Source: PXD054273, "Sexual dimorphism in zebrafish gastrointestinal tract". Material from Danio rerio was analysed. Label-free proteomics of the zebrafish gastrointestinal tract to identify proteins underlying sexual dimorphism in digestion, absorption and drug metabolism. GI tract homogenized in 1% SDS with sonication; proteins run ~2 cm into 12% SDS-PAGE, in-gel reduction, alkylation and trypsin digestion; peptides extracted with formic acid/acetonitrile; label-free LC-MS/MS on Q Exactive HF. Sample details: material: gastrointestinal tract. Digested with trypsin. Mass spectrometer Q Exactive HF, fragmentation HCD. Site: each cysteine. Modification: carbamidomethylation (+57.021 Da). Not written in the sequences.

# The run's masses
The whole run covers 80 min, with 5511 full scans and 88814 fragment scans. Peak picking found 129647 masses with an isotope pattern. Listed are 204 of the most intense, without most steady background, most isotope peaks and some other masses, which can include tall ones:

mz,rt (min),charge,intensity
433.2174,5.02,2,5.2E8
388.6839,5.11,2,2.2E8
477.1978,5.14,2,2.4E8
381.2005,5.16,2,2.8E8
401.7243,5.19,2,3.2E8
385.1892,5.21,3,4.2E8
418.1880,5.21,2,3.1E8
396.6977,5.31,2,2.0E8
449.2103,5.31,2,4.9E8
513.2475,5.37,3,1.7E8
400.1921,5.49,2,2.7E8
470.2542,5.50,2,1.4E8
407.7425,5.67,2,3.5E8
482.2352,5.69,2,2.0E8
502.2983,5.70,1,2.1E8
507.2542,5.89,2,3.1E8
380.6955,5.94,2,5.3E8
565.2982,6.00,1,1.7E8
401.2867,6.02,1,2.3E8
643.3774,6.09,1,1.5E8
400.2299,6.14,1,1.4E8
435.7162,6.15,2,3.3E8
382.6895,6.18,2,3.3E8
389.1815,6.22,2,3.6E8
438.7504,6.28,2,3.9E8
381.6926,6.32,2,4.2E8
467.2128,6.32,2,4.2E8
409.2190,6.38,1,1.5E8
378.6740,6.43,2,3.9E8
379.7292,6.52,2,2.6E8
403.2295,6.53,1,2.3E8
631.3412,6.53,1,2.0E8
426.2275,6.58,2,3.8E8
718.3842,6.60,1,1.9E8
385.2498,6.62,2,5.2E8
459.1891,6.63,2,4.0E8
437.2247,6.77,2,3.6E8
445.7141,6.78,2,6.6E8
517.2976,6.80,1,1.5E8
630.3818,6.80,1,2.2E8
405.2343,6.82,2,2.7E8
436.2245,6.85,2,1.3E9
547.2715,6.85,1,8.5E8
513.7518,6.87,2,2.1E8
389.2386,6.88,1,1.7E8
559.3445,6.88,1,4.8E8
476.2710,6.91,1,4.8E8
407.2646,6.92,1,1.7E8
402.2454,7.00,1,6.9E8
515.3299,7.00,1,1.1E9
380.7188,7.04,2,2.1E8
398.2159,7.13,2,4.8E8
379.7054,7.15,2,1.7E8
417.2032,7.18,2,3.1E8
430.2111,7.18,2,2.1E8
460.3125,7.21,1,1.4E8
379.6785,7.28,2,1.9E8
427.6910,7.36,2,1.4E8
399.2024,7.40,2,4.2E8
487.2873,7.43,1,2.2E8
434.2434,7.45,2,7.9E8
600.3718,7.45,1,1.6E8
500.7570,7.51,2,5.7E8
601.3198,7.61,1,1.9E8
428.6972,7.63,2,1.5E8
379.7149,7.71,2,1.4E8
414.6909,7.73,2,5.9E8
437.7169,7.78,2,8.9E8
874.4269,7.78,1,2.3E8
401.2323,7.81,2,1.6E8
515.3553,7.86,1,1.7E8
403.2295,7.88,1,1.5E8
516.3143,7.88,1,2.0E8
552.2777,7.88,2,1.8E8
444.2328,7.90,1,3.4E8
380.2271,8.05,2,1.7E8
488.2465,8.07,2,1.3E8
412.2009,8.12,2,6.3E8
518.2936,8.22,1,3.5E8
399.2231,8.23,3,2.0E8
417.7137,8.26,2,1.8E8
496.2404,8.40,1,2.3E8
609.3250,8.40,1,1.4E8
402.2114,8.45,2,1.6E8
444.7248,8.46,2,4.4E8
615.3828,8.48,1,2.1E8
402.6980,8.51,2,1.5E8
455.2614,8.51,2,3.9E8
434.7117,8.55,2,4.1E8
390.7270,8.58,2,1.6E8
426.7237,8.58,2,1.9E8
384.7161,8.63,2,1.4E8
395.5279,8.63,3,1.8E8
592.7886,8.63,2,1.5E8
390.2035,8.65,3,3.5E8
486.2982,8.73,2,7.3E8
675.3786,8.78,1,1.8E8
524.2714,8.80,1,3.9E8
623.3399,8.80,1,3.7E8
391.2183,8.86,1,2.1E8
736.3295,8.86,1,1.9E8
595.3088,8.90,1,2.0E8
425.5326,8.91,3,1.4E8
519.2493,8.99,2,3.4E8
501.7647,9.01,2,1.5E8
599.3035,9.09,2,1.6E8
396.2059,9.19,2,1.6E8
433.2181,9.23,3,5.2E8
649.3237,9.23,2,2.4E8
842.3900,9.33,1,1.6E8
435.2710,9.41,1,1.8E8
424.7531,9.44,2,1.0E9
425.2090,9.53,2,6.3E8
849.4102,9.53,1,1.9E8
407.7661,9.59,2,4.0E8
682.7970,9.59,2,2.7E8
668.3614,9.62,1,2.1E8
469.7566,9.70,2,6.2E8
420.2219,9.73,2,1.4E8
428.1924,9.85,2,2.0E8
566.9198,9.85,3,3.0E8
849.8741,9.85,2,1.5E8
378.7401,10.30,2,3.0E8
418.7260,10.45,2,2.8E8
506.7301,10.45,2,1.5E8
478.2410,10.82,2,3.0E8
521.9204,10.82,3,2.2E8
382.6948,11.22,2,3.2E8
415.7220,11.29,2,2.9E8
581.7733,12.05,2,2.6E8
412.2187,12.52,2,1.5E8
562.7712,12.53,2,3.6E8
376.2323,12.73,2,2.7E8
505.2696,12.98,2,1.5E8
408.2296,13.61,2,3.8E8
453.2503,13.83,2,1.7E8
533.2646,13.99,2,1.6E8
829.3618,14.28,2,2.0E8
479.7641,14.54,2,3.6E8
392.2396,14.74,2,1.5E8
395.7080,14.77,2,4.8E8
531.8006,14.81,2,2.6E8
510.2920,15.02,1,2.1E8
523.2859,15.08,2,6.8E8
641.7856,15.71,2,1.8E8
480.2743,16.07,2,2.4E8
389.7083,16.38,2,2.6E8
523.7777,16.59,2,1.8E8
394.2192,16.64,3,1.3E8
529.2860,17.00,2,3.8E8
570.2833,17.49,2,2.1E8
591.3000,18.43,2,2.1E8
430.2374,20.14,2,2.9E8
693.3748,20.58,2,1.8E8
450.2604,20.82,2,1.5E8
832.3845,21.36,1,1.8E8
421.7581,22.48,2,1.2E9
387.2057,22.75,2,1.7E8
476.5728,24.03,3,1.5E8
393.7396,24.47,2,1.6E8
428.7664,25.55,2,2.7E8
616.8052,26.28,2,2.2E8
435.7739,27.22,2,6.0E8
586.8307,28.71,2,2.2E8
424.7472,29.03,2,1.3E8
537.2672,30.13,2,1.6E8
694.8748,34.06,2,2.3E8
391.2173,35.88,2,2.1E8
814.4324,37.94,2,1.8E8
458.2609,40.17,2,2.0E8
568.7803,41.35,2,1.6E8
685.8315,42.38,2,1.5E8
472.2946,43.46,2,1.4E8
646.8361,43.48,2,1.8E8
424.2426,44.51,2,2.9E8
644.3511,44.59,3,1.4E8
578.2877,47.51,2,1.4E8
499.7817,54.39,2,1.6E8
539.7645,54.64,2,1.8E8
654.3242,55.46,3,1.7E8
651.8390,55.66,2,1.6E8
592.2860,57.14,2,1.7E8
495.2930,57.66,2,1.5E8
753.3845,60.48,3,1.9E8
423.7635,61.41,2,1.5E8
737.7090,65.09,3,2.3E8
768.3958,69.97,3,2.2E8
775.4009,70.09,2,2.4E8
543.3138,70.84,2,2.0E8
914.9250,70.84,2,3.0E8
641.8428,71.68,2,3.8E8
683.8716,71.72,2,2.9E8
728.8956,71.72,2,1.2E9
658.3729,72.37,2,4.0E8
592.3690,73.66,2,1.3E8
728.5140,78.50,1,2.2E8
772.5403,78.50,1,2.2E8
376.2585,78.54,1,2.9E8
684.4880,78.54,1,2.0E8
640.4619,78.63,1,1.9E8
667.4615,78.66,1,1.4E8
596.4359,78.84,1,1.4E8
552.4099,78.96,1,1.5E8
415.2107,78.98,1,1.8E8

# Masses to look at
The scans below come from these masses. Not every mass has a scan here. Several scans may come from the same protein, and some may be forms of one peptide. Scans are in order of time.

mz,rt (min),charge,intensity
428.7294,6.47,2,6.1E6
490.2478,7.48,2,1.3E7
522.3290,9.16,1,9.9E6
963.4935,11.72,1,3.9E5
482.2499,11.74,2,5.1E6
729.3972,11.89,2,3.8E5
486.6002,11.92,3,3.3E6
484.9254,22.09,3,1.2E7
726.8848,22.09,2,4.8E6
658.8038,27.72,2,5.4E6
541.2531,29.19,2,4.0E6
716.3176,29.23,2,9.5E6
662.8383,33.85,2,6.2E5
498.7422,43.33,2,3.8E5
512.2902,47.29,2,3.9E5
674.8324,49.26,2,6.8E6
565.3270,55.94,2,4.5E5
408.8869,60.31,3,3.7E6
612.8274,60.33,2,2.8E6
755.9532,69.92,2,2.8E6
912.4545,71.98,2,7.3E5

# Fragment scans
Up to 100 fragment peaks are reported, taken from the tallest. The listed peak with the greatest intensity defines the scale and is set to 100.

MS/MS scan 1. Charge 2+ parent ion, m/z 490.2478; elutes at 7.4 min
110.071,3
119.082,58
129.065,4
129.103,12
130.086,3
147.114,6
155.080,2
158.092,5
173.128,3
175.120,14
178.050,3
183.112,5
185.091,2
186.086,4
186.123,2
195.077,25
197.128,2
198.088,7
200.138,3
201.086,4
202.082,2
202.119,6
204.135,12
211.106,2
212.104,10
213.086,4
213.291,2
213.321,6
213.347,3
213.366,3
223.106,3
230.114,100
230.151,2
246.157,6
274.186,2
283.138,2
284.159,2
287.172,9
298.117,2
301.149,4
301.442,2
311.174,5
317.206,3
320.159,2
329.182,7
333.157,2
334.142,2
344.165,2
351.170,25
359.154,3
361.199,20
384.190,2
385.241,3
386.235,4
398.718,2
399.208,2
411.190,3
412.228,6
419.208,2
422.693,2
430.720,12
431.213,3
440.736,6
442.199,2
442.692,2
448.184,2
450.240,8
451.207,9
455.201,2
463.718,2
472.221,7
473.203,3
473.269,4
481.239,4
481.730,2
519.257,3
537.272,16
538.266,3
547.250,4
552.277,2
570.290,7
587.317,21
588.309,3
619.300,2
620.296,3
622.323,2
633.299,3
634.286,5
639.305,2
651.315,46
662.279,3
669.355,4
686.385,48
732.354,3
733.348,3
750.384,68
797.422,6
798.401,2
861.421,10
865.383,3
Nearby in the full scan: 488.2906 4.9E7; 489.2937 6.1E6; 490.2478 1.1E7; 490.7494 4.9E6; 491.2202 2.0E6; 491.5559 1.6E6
Top hit: TQVNSVM[Oxidation]GK
Reliability: high, 99%
From: Reticulon (rtn1a, Q6PBQ4)
Assignments: 147.11 -> y1; 204.14 -> y2; 351.17 -> y3; 450.24 -> y4; 537.27 -> y5; 651.32 -> y6; 750.38 -> y7; 230.11 -> b2; 329.18 -> b3; 129.10 -> y1-H2O; 130.09 -> y1-NH3; 186.12 -> y2-H2O; 287.17 -> y3-CH4SO; 333.16 -> y3-H2O; 334.14 -> y3-NH3; 519.26 -> y5-H2O; 587.32 -> y6-CH4SO; 633.30 -> y6-H2O; 634.29 -> y6-NH3; 686.39 -> y7-CH4SO; 861.42 -> y8-NH3; 430.72 -> y8-H2O++; 431.21 -> y8-NH3++; 212.10 -> b2-H2O; 213.09 -> b2-NH3; 311.17 -> b3-H2O; 202.12 -> a2; 481.24 -> p-H2O++; 202.08 -> internal NS; 448.18 -> internal NSVM[Oxidation]

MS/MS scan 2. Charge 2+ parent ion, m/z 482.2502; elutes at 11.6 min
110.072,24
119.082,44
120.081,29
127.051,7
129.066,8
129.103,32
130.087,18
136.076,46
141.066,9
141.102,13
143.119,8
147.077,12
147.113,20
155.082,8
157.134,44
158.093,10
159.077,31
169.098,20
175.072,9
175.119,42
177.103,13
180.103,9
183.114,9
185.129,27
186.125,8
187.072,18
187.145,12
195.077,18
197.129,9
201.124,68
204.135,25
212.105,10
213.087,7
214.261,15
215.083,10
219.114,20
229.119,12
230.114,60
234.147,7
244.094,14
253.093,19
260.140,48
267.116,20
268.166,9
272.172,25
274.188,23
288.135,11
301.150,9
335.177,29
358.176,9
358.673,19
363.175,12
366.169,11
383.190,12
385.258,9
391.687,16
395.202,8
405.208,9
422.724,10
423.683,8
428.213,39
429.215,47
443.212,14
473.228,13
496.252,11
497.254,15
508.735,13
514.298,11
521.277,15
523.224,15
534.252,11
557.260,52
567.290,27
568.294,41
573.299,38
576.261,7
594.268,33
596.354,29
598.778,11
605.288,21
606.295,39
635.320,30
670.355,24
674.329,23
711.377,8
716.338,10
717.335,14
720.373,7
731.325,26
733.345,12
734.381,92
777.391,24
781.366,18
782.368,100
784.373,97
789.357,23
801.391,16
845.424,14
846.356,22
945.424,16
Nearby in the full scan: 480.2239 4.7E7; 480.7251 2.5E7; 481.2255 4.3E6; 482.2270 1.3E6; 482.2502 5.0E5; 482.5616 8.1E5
Relative to scan 1, the neutral mass is about 16.00 Da lighter. The peaks in common include that scan's b2, y1 and y2. Moved by the same mass: that scan's y3 to 335.18, y5 to 521.28, y6 to 635.32.
Top hit: TQVNSVMGK
Reliability: fairly high, 90%
From: Reticulon (rtn1a, Q6PBQ4)
Assignments: 147.11 -> y1; 204.14 -> y2; 335.18 -> y3; 521.28 -> y5; 635.32 -> y6; 230.11 -> b2; 129.10 -> y1-H2O; 130.09 -> y1-NH3; 186.13 -> y2-H2O; 845.42 -> y8-NH3; 422.72 -> y8-H2O++; 212.11 -> b2-H2O; 213.09 -> b2-NH3

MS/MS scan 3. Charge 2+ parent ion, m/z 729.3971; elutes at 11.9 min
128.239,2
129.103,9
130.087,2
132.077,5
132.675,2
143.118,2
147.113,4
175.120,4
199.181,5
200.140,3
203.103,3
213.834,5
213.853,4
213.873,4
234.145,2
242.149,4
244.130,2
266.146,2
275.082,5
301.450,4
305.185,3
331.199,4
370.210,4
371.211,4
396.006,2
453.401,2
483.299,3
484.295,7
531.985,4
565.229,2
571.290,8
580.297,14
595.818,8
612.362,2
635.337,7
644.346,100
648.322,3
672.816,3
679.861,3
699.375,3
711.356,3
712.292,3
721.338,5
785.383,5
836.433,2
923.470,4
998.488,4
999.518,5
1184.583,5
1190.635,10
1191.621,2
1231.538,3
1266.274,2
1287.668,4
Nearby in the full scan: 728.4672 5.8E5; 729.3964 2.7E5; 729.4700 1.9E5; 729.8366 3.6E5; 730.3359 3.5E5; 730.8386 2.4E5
Top hit: VAPPGLSHSPRPDK
Reliability: high, 99%
From: Sodium/potassium-transporting ATPase subunit beta (atp1b1a, Q6NYH5)
Assignments: 147.11 -> y1; 699.38 -> y6; 836.43 -> y7; 923.47 -> y8; 1190.64 -> y11; 595.82 -> y11++; 1287.67 -> y12; 644.35 -> y12++; 679.86 -> y13++; 129.10 -> y1-H2O; 130.09 -> y1-NH3; 244.13 -> y2-H2O; 635.34 -> y12-H2O++; 371.21 -> b8-H2O++; 143.12 -> a2
Further peaks fit a co-eluting peptide: NCGQTIHDEVASK, charge 2, m/z 729.84; its peaks: 234.15 -> y2; 275.08 -> b2; 305.19 -> y3; 648.32 -> y6; 785.38 -> y7; 999.52 -> y9; 1184.58 -> y11

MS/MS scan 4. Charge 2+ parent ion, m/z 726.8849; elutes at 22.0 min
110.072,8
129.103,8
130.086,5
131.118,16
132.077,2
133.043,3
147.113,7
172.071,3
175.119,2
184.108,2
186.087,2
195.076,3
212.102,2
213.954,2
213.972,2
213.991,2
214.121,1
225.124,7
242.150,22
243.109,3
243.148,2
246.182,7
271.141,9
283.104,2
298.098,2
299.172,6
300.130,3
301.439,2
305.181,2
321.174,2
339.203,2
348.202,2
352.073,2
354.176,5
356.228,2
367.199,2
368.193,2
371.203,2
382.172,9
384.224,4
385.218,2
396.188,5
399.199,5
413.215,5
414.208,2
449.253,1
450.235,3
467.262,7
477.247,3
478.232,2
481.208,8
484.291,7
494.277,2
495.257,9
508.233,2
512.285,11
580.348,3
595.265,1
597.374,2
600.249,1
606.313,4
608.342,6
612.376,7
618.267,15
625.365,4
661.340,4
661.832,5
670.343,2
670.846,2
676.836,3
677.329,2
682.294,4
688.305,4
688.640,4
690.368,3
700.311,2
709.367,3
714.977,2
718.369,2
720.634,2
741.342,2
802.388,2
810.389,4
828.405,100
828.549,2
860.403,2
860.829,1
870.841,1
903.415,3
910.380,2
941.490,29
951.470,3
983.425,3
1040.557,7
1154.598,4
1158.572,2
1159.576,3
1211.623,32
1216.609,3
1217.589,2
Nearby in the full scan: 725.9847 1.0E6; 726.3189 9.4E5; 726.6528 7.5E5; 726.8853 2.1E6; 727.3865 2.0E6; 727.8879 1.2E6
Top hit: LQGNVIPIHCSSK
Reliability: high, 99%
From: Sodium/potassium-transporting ATPase subunit beta (atp1b1a, Q6NYH5)
Assignments: 147.11 -> y1; 321.17 -> y3; 481.21 -> y4; 618.27 -> y5; 828.41 -> y7; 941.49 -> y8; 1040.56 -> y9; 1154.60 -> y10; 1211.62 -> y11; 606.31 -> y11++; 670.34 -> y12++; 242.15 -> b2; 299.17 -> b3; 413.22 -> b4; 512.29 -> b5; 625.37 -> b6; 129.10 -> y1-H2O; 130.09 -> y1-NH3; 810.39 -> y7-H2O; 661.34 -> y12-H2O++; 661.83 -> y12-NH3++; 225.12 -> b2-NH3; 396.19 -> b4-NH3; 494.28 -> b5-H2O; 495.26 -> b5-NH3; 608.34 -> b6-NH3; 385.22 -> a4; 484.29 -> a5; 597.37 -> a6; 718.37 -> p-NH3++; 172.07 -> internal GN; 186.09 -> internal QG; 271.14 -> internal GNV; 298.10 -> internal HC; 300.13 -> internal QGN; 348.20 -> internal PIH; 384.22 -> internal GNVI; 399.20 -> internal QGNV; 508.23 -> internal PIHC; 595.27 -> internal PIHCS; 682.29 -> internal PIHCSS; 110.07 -> imm. H; 133.04 -> imm. C(cam); 670.85 -> y12++ M+1

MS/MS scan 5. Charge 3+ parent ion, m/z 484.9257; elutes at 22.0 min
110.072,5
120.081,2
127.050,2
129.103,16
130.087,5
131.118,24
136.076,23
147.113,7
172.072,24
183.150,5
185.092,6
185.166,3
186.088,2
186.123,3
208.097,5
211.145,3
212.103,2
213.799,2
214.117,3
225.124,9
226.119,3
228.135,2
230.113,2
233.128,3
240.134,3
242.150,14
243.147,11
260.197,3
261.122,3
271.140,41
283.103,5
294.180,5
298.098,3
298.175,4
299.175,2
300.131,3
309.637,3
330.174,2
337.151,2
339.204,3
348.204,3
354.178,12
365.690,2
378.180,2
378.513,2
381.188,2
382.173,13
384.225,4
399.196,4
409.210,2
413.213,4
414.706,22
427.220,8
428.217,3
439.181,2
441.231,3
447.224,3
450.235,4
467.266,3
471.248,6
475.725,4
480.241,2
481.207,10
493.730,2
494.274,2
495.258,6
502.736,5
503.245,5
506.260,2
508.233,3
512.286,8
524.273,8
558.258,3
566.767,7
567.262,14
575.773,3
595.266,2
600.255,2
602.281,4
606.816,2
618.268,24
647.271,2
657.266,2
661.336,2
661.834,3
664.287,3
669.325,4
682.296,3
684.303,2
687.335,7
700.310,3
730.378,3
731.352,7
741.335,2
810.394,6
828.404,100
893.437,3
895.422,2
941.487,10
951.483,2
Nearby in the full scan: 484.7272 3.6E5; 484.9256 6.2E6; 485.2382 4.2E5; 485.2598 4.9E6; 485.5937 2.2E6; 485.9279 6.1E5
Same neutral mass as scan 4, at another charge and at about the same time. Shared peaks include that scan's b3, b4, b5, y1, y4, y5, y7 and y8.
Top hit: LQGNVIPIHCSSK
Reliability: high, 99%
From: Sodium/potassium-transporting ATPase subunit beta (atp1b1a, Q6NYH5)
Assignments: 147.11 -> y1; 481.21 -> y4; 618.27 -> y5; 309.64 -> y5++; 731.35 -> y6; 828.40 -> y7; 414.71 -> y7++; 941.49 -> y8; 471.25 -> y8++; 242.15 -> b2; 299.18 -> b3; 413.21 -> b4; 512.29 -> b5; 129.10 -> y1-H2O; 130.09 -> y1-NH3; 600.26 -> y5-H2O; 810.39 -> y7-H2O; 661.34 -> y12-H2O++; 661.83 -> y12-NH3++; 225.12 -> b2-NH3; 494.27 -> b5-H2O; 495.26 -> b5-NH3; 271.14 -> internal GNV; 300.13 -> internal QGN; 348.20 -> internal PIH; 384.23 -> internal GNVI; 508.23 -> internal PIHC; 595.27 -> internal PIHCS; 682.30 -> internal PIHCSS; 110.07 -> imm. H

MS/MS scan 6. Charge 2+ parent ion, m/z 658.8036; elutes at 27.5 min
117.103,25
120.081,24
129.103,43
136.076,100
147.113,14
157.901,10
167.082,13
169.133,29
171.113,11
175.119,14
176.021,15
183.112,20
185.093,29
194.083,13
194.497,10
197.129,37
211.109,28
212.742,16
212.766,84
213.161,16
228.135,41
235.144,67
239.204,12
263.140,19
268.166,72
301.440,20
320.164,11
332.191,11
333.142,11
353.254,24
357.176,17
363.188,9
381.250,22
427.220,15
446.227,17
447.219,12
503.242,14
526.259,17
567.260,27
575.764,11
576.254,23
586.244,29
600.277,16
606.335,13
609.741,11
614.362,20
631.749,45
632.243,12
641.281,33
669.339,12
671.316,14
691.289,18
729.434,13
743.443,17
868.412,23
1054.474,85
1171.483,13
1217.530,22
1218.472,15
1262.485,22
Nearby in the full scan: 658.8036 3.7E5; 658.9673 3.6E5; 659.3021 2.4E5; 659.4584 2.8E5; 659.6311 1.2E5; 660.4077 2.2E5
Top hit: VYGENIDYSEK
Reliability: high, 99%
From: Sodium/potassium-transporting ATPase subunit beta (atp1b1a, Q6NYH5)
Assignments: 147.11 -> y1; 363.19 -> y3; 526.26 -> y4; 641.28 -> y5; 868.41 -> y7; 1054.47 -> y9; 1217.53 -> y10; 263.14 -> b2; 320.16 -> b3; 129.10 -> y1-H2O; 235.14 -> a2; 357.18 -> internal ENI; 136.08 -> imm. Y

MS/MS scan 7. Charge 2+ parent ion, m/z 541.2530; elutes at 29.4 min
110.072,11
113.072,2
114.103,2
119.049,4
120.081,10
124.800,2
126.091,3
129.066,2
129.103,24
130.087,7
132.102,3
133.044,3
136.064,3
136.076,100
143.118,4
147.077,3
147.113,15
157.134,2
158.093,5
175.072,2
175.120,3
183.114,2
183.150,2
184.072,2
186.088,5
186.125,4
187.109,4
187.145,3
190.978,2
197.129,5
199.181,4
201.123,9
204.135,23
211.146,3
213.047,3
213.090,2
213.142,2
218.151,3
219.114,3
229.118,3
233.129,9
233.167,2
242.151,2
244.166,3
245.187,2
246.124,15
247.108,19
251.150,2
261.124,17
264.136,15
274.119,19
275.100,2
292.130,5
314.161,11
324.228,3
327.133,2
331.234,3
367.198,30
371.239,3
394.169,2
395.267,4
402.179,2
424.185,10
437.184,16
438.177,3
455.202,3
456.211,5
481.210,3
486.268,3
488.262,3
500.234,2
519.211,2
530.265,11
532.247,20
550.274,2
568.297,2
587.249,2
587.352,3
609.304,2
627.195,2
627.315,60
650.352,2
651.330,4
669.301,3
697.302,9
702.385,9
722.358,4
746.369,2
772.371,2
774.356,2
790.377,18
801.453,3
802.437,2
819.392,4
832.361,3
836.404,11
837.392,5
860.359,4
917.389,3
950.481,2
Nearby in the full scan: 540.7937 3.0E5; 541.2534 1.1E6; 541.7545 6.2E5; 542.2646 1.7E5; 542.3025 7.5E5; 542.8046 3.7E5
Top hit: QYYPYYGK
Reliability: high, 99%
From: Sodium/potassium-transporting ATPase subunit beta (atp1b1a, Q6NYH5)
Assignments: 147.11 -> y1; 204.14 -> y2; 367.20 -> y3; 530.27 -> y4; 627.32 -> y5; 314.16 -> y5++; 790.38 -> y6; 292.13 -> b2; 129.10 -> y1-H2O; 130.09 -> y1-NH3; 186.13 -> y2-H2O; 187.11 -> y2-NH3; 274.12 -> b2-H2O; 437.18 -> b3-H2O; 697.30 -> b5-H2O; 860.36 -> b6-H2O; 917.39 -> b7-H2O; 264.14 -> a2; 532.25 -> p-H2O++; 233.13 -> internal YP-CO; 261.12 -> internal YP; 327.13 -> internal YY; 424.19 -> internal YYP; 481.21 -> internal PYYG; 587.25 -> internal YYPY; 136.08 -> imm. Y

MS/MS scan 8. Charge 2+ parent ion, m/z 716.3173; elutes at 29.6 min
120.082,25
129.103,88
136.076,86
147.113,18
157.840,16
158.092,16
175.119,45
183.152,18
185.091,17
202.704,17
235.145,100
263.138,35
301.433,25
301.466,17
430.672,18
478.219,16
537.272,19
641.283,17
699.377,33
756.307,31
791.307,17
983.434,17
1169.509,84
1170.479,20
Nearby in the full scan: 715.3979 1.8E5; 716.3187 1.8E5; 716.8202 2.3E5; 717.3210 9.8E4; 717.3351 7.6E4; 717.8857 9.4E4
Compared with scan 6, the neutral mass is about 115.03 Da heavier. The peaks in common include scan 6's b2. Moved by the same mass: that scan's y3 to 478.22 (y4 here), y4 to 641.28 (y5 here), y5 to 756.31 (y6 here), y7 to 983.43 (y8 here), y9 to 1169.51 (y10 here).
Top hit: VYGENIDYSEKD
Reliability: high, 99%
From: Sodium/potassium-transporting ATPase subunit beta (atp1b1a, Q6NYH5)
Assignments: 478.22 -> y4; 641.28 -> y5; 756.31 -> y6; 983.43 -> y8; 1169.51 -> y10; 263.14 -> b2; 1170.48 -> b10; 235.15 -> a2; 136.08 -> imm. Y

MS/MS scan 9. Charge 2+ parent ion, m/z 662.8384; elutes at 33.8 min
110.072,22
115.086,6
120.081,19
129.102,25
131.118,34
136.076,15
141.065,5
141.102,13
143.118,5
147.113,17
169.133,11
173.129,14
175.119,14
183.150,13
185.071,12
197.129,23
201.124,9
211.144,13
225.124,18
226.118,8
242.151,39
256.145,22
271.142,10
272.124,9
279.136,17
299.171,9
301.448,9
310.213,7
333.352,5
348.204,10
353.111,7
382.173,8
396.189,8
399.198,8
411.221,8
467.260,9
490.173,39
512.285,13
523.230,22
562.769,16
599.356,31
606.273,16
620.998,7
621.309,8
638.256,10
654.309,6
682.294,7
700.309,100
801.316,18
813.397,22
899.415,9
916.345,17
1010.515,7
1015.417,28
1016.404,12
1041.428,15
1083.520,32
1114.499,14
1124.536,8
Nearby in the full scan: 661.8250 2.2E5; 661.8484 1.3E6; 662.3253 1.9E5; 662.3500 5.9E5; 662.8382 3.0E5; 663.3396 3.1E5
Against scan 4, the neutral mass is about 128.09 Da lighter. The peaks in common include that scan's b2, b3 and b5. Shifted by that mass: scan 4's y4 to 353.11 (y3 here), y5 to 490.17 (y4 here), y7 to 700.31 (y6 here), y8 to 813.40 (y7 here), y11 to 1083.52 (y10 here).
Top hit: LQGNVIPIHCSS
Reliability: high, 99%
From: Sodium/potassium-transporting ATPase subunit beta (atp1b1a, Q6NYH5)
Assignments: 353.11 -> y3; 490.17 -> y4; 700.31 -> y6; 813.40 -> y7; 1083.52 -> y10; 242.15 -> b2; 299.17 -> b3; 512.29 -> b5; 682.29 -> y6-H2O; 225.12 -> b2-NH3; 396.19 -> b4-NH3; 271.14 -> internal GNV; 310.21 -> internal VIP; 348.20 -> internal PIH; 399.20 -> internal QGNV; 110.07 -> imm. H

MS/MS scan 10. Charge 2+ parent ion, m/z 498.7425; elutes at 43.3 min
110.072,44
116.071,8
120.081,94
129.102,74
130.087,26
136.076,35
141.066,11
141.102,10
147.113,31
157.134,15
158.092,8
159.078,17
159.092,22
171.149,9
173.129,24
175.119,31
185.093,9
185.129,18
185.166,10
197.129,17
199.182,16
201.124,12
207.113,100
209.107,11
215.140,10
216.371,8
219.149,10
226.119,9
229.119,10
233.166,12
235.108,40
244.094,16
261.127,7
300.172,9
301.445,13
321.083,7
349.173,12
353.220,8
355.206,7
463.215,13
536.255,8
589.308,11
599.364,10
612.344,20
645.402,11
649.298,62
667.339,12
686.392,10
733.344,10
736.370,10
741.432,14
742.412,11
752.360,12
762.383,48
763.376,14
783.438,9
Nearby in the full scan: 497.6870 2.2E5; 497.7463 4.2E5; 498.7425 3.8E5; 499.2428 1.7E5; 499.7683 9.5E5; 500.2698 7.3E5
Top hit: SFIWNSDK
Reliability: high, 99%
From: Sodium/potassium-transporting ATPase subunit beta (atp1b1a, Q6NYH5)
Assignments: 147.11 -> y1; 349.17 -> y3; 463.22 -> y4; 649.30 -> y5; 762.38 -> y6; 235.11 -> b2; 129.10 -> y1-H2O; 130.09 -> y1-NH3; 207.11 -> a2; 300.17 -> internal IW; 120.08 -> imm. F; 159.09 -> imm. W

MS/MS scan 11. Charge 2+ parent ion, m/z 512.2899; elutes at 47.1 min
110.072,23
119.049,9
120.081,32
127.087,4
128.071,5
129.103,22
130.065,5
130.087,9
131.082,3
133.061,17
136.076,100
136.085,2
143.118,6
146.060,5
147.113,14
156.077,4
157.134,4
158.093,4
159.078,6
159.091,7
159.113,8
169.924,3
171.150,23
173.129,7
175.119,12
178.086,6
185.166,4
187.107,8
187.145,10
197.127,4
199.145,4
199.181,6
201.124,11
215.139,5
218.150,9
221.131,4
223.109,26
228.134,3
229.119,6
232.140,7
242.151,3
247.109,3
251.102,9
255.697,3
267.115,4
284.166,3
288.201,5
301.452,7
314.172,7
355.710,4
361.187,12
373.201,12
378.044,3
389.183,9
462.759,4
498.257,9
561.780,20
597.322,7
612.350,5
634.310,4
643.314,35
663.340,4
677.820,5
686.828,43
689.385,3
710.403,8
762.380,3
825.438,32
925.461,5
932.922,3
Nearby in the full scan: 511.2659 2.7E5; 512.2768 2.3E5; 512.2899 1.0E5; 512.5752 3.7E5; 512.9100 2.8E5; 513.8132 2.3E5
Top hit: VVDLVHWR
Reliability: high, 99%
From: Reticulon (rtn1a, Q6PBQ4)
Assignments: 175.12 -> y1; 498.26 -> y3; 597.32 -> y4; 710.40 -> y5; 355.71 -> y5++; 825.44 -> y6; 462.76 -> y7++; 199.15 -> b2; 314.17 -> b3; 158.09 -> y1-NH3; 171.15 -> a2; 110.07 -> imm. H; 159.09 -> imm. W

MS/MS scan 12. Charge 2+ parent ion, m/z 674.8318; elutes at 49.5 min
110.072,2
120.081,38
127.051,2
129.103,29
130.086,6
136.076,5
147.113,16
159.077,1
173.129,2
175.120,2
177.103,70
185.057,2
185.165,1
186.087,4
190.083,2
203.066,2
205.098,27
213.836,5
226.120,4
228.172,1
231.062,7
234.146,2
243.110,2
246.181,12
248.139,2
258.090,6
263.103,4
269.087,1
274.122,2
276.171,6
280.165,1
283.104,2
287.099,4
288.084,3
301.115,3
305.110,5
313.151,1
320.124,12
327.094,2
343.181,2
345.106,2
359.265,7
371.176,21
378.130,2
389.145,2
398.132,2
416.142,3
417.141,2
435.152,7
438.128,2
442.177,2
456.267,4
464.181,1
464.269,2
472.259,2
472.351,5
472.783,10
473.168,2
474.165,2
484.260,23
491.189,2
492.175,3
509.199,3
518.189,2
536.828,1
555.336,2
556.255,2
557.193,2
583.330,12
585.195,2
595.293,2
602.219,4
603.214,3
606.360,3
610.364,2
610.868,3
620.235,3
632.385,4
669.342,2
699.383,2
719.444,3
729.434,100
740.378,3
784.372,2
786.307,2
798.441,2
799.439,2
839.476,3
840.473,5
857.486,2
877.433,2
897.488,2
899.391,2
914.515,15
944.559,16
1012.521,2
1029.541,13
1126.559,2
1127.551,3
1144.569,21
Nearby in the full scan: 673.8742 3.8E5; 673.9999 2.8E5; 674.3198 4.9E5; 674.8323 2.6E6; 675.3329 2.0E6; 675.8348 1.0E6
Top hit: GFDDGQPCLIVK
Reliability: high, 99%
From: Sodium/potassium-transporting ATPase subunit beta (atp1b1a, Q6NYH5)
Assignments: 147.11 -> y1; 246.18 -> y2; 359.27 -> y3; 472.35 -> y4; 632.39 -> y5; 729.43 -> y6; 857.49 -> y7; 914.52 -> y8; 1029.54 -> y9; 1144.57 -> y10; 205.10 -> b2; 320.12 -> b3; 435.15 -> b4; 492.18 -> b5; 620.24 -> b6; 129.10 -> y1-H2O; 130.09 -> y1-NH3; 228.17 -> y2-H2O; 840.47 -> y7-NH3; 897.49 -> y8-NH3; 1012.52 -> y9-NH3; 1126.56 -> y10-H2O; 1127.55 -> y10-NH3; 417.14 -> b4-H2O; 474.17 -> b5-H2O; 602.22 -> b6-H2O; 177.10 -> a2; 464.18 -> a5; 186.09 -> internal GQ; 203.07 -> internal DD-CO; 226.12 -> internal QP; 231.06 -> internal DD; 258.09 -> internal PC; 263.10 -> internal FD; 274.12 -> internal CL; 288.08 -> internal DDG; 301.12 -> internal DGQ; 371.18 -> internal PCL; 378.13 -> internal FDD; 416.14 -> internal DDGQ; 484.26 -> internal PCLI; 583.33 -> internal PCLIV; 120.08 -> imm. F

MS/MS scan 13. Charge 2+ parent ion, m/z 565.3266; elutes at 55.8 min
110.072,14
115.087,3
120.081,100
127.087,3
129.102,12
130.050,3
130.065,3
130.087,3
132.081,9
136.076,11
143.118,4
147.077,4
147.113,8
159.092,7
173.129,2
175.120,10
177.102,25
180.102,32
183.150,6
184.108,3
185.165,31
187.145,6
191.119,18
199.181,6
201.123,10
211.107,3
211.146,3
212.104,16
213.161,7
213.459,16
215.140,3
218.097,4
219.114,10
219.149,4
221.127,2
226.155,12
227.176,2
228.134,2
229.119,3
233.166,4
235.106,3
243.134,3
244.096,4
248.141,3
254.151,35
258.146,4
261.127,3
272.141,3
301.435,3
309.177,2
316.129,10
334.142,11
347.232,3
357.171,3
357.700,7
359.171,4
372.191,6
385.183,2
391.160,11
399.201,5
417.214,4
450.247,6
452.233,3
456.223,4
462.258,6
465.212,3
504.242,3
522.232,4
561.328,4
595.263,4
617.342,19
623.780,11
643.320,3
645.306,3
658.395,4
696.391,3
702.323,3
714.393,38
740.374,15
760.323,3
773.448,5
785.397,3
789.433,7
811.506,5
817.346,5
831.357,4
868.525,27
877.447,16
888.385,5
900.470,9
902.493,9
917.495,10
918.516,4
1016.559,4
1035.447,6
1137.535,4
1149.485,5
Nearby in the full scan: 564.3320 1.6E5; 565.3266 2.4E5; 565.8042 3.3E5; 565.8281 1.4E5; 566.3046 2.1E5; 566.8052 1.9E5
Top hit: LVQDLVDSIK
Reliability: low, 45%
Runners-up: LVQDLVDSLK - low, 45%
The I/L forms fit the peaks equally well.
From: Reticulon (rtn1a, Q6PBQ4)
Assignments (best match): 147.11 -> y1; 347.23 -> y3; 462.26 -> y4; 561.33 -> y5; 789.43 -> y7; 917.50 -> y8; 1016.56 -> y9; 213.16 -> b2; 129.10 -> y1-H2O; 130.09 -> y1-NH3; 900.47 -> y8-NH3; 450.25 -> y8-H2O++; 185.17 -> a2

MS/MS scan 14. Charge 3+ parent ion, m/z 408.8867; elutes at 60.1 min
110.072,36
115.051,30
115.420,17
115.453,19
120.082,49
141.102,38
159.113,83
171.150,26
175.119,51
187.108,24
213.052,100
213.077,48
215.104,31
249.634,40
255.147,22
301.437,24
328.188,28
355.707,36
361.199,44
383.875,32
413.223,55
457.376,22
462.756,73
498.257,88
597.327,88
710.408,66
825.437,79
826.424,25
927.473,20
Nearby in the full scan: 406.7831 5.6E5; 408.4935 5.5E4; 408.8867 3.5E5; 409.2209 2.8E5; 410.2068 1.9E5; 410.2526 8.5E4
Relative to scan 11, this peptide measures about 201.07 Da heavier. The peaks in common include that scan's y1, y3, y4, y5, y5++, y6 and y7++.
Top hit: GGSVVDLVHWR
Reliability: high, 99%
From: a variant or close relative of Reticulon (rtn1a, Q6PBQ4)
Assignments: 175.12 -> y1; 361.20 -> y2; 498.26 -> y3; 249.63 -> y3++; 597.33 -> y4; 710.41 -> y5; 355.71 -> y5++; 825.44 -> y6; 413.22 -> y6++; 462.76 -> y7++; 115.05 -> b2; 159.11 -> internal SV-CO; 187.11 -> internal SV; 215.10 -> internal VD; 328.19 -> internal VDL; 110.07 -> imm. H

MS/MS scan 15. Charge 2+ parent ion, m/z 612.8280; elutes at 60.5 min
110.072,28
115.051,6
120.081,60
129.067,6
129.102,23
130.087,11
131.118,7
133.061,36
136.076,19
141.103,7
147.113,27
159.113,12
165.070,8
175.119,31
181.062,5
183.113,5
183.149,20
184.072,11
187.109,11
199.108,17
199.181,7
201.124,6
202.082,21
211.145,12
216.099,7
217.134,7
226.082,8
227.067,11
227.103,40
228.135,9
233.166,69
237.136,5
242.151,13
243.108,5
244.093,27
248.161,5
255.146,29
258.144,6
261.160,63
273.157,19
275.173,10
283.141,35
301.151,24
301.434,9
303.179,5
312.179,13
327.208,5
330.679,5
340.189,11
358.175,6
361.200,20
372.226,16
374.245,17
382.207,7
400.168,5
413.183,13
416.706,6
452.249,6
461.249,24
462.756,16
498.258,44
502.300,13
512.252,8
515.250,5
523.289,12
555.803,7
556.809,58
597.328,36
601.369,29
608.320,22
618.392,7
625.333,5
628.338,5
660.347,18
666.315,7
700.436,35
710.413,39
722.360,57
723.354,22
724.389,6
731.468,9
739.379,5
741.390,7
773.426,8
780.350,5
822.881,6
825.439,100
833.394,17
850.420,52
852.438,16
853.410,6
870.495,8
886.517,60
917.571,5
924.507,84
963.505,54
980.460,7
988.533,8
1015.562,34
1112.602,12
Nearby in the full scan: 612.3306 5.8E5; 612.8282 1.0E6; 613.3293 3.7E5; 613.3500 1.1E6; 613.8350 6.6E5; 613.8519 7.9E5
The same neutral mass as scan 14, at another charge and at about the same time. Recurring here: that scan's b2, y1, y2, y3, y4, y5, y6 and y7++.
Top hit: GGSVVDLVHWR
Reliability: high, 99%
From: a variant or close relative of Reticulon (rtn1a, Q6PBQ4)
Assignments: 175.12 -> y1; 361.20 -> y2; 498.26 -> y3; 597.33 -> y4; 710.41 -> y5; 825.44 -> y6; 924.51 -> y7; 462.76 -> y7++; 555.80 -> y9++; 115.05 -> b2; 202.08 -> b3; 301.15 -> b4; 515.25 -> b6; 628.34 -> b7; 184.07 -> b3-H2O; 283.14 -> b4-H2O; 382.21 -> b5-H2O; 273.16 -> a4; 110.07 -> imm. H
Further peaks fit a co-eluting peptide: LPEWVVQVQK, charge 2, m/z 613.35; its peaks: 147.11 -> y1; 211.15 -> b2; 275.17 -> y2; 340.19 -> b3; 502.30 -> y4; 601.37 -> y5; 625.33 -> b5; 700.44 -> y6; 886.52 -> y7; 1015.56 -> y8

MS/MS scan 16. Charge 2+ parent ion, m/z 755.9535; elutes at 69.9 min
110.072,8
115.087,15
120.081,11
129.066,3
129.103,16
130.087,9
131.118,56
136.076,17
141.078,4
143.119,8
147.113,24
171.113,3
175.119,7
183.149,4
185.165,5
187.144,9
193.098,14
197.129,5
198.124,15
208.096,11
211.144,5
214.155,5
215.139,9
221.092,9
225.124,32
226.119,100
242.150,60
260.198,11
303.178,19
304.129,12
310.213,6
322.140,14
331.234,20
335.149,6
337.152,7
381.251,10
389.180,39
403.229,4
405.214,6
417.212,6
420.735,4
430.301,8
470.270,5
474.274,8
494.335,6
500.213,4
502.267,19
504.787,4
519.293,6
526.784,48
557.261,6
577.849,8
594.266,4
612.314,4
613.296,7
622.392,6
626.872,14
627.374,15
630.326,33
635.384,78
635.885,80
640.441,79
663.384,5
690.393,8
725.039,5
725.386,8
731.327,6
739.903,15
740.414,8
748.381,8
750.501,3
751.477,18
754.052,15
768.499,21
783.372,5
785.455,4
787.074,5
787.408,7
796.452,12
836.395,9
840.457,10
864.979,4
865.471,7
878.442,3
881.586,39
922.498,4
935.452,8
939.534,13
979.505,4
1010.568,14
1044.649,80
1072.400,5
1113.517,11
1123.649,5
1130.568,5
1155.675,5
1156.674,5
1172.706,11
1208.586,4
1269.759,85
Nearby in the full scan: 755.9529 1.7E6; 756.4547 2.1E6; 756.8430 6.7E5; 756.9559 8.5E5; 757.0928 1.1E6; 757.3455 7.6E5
Top hit: LQPQYLQPLVAIK
Reliability: high, 99%
From: Sodium/potassium-transporting ATPase subunit beta (atp1b1a, Q6NYH5)
Assignments: 147.11 -> y1; 260.20 -> y2; 331.23 -> y3; 430.30 -> y4; 640.44 -> y6; 768.50 -> y7; 881.59 -> y8; 1044.65 -> y9; 1172.71 -> y10; 1269.76 -> y11; 635.38 -> y11++; 242.15 -> b2; 630.33 -> b5; 129.10 -> y1-H2O; 130.09 -> y1-NH3; 751.48 -> y7-NH3; 1155.68 -> y10-NH3; 626.87 -> y11-NH3++; 225.12 -> b2-NH3; 612.31 -> b5-H2O; 613.30 -> b5-NH3; 214.16 -> a2; 143.12 -> internal VA-CO; 171.11 -> internal VA; 183.15 -> internal PL-CO; 198.12 -> internal QP-CO; 211.14 -> internal PL; 226.12 -> internal QP; 310.21 -> internal PLV; 381.25 -> internal PLVA; 389.18 -> internal PQY; 405.21 -> internal QYL; 494.34 -> internal PLVAI; 502.27 -> internal PQYL; 136.08 -> imm. Y; 627.37 -> y11-NH3++ M+1; 635.89 -> y11++ M+1; 1156.67 -> y10-NH3 M+1

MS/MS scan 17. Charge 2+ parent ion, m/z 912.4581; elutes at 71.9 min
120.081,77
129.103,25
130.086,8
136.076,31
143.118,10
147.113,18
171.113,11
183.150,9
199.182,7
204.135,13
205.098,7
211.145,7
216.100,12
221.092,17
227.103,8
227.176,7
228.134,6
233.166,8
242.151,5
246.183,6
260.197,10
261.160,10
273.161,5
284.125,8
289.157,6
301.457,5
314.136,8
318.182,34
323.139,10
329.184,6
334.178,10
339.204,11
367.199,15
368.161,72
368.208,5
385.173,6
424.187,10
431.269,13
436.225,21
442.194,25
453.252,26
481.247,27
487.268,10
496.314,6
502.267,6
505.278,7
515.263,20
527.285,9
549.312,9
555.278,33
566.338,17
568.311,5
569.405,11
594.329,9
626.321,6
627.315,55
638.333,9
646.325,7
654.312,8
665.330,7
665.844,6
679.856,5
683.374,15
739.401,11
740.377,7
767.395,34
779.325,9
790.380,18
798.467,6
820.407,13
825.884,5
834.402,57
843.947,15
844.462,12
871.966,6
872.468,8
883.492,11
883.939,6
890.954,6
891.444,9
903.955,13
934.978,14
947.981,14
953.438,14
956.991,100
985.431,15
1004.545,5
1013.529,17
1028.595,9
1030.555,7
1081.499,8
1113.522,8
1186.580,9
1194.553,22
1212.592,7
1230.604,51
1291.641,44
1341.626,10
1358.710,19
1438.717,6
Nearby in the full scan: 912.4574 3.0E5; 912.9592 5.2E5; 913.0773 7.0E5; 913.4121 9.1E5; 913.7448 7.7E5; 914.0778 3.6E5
Compared with scan 7, the neutral mass is about 742.41 Da heavier. The peaks in common include scan 7's y1, y2, y3, y5 and y6.
Top hit: GLGTGFPLQYYPYYGK
Reliability: high, 99%
From: Sodium/potassium-transporting ATPase subunit beta (atp1b1a, Q6NYH5)
Assignments: 147.11 -> y1; 204.14 -> y2; 367.20 -> y3; 627.32 -> y5; 790.38 -> y6; 953.44 -> y7; 1081.50 -> y8; 1291.64 -> y10; 646.33 -> y10++; 1438.72 -> y11; 883.94 -> y15++; 171.11 -> b2; 228.13 -> b3; 329.18 -> b4; 129.10 -> y1-H2O; 130.09 -> y1-NH3; 515.26 -> b6-H2O; 143.12 -> a2; 903.96 -> p-NH3++; 216.10 -> internal GTG; 339.20 -> internal PLQ; 424.19 -> internal YYP; 502.27 -> internal PLQY; 665.33 -> internal PLQYY; 120.08 -> imm. F; 136.08 -> imm. Y

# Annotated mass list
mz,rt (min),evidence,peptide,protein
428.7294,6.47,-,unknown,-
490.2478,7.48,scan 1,TQVNSVM[Oxidation]GK,rtn1a
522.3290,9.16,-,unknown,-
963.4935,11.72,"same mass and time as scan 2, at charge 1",TQVNSVMGK,rtn1a
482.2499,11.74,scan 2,TQVNSVMGK,rtn1a
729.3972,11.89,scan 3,VAPPGLSHSPRPDK,atp1b1a
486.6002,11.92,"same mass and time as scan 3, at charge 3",VAPPGLSHSPRPDK,atp1b1a
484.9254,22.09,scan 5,LQGNVIPIHCSSK,atp1b1a
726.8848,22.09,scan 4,LQGNVIPIHCSSK,atp1b1a
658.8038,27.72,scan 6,VYGENIDYSEK,atp1b1a
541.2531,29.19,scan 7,QYYPYYGK,atp1b1a
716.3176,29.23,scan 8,VYGENIDYSEKD,atp1b1a
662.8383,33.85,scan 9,LQGNVIPIHCSS,atp1b1a
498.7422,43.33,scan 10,SFIWNSDK,atp1b1a
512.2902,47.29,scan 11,VVDLVHWR,rtn1a
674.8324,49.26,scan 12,GFDDGQPCLIVK,atp1b1a
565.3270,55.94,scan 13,LVQDLVDSIK (I or L uncertain),rtn1a
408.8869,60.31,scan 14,GGSVVDLVHWR,a variant or close relative of rtn1a
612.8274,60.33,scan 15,GGSVVDLVHWR,a variant or close relative of rtn1a
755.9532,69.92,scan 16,LQPQYLQPLVAIK,atp1b1a
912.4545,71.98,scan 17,GLGTGFPLQYYPYYGK,atp1b1a

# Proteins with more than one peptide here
- Scans 1, 2, 11, 13, 14 and 15: 4 peptides of Reticulon (rtn1a, Q6PBQ4) or of its close relatives.
- Scans 3, 4, 5, 6, 7, 8, 9, 10, 12, 16 and 17: 10 peptides of Sodium/potassium-transporting ATPase subunit beta (atp1b1a, Q6NYH5). These scans cover residues 13-20, 71-84, 170-181, 207-219, 234-249, 251-263 and 279-290 of its 306 residues.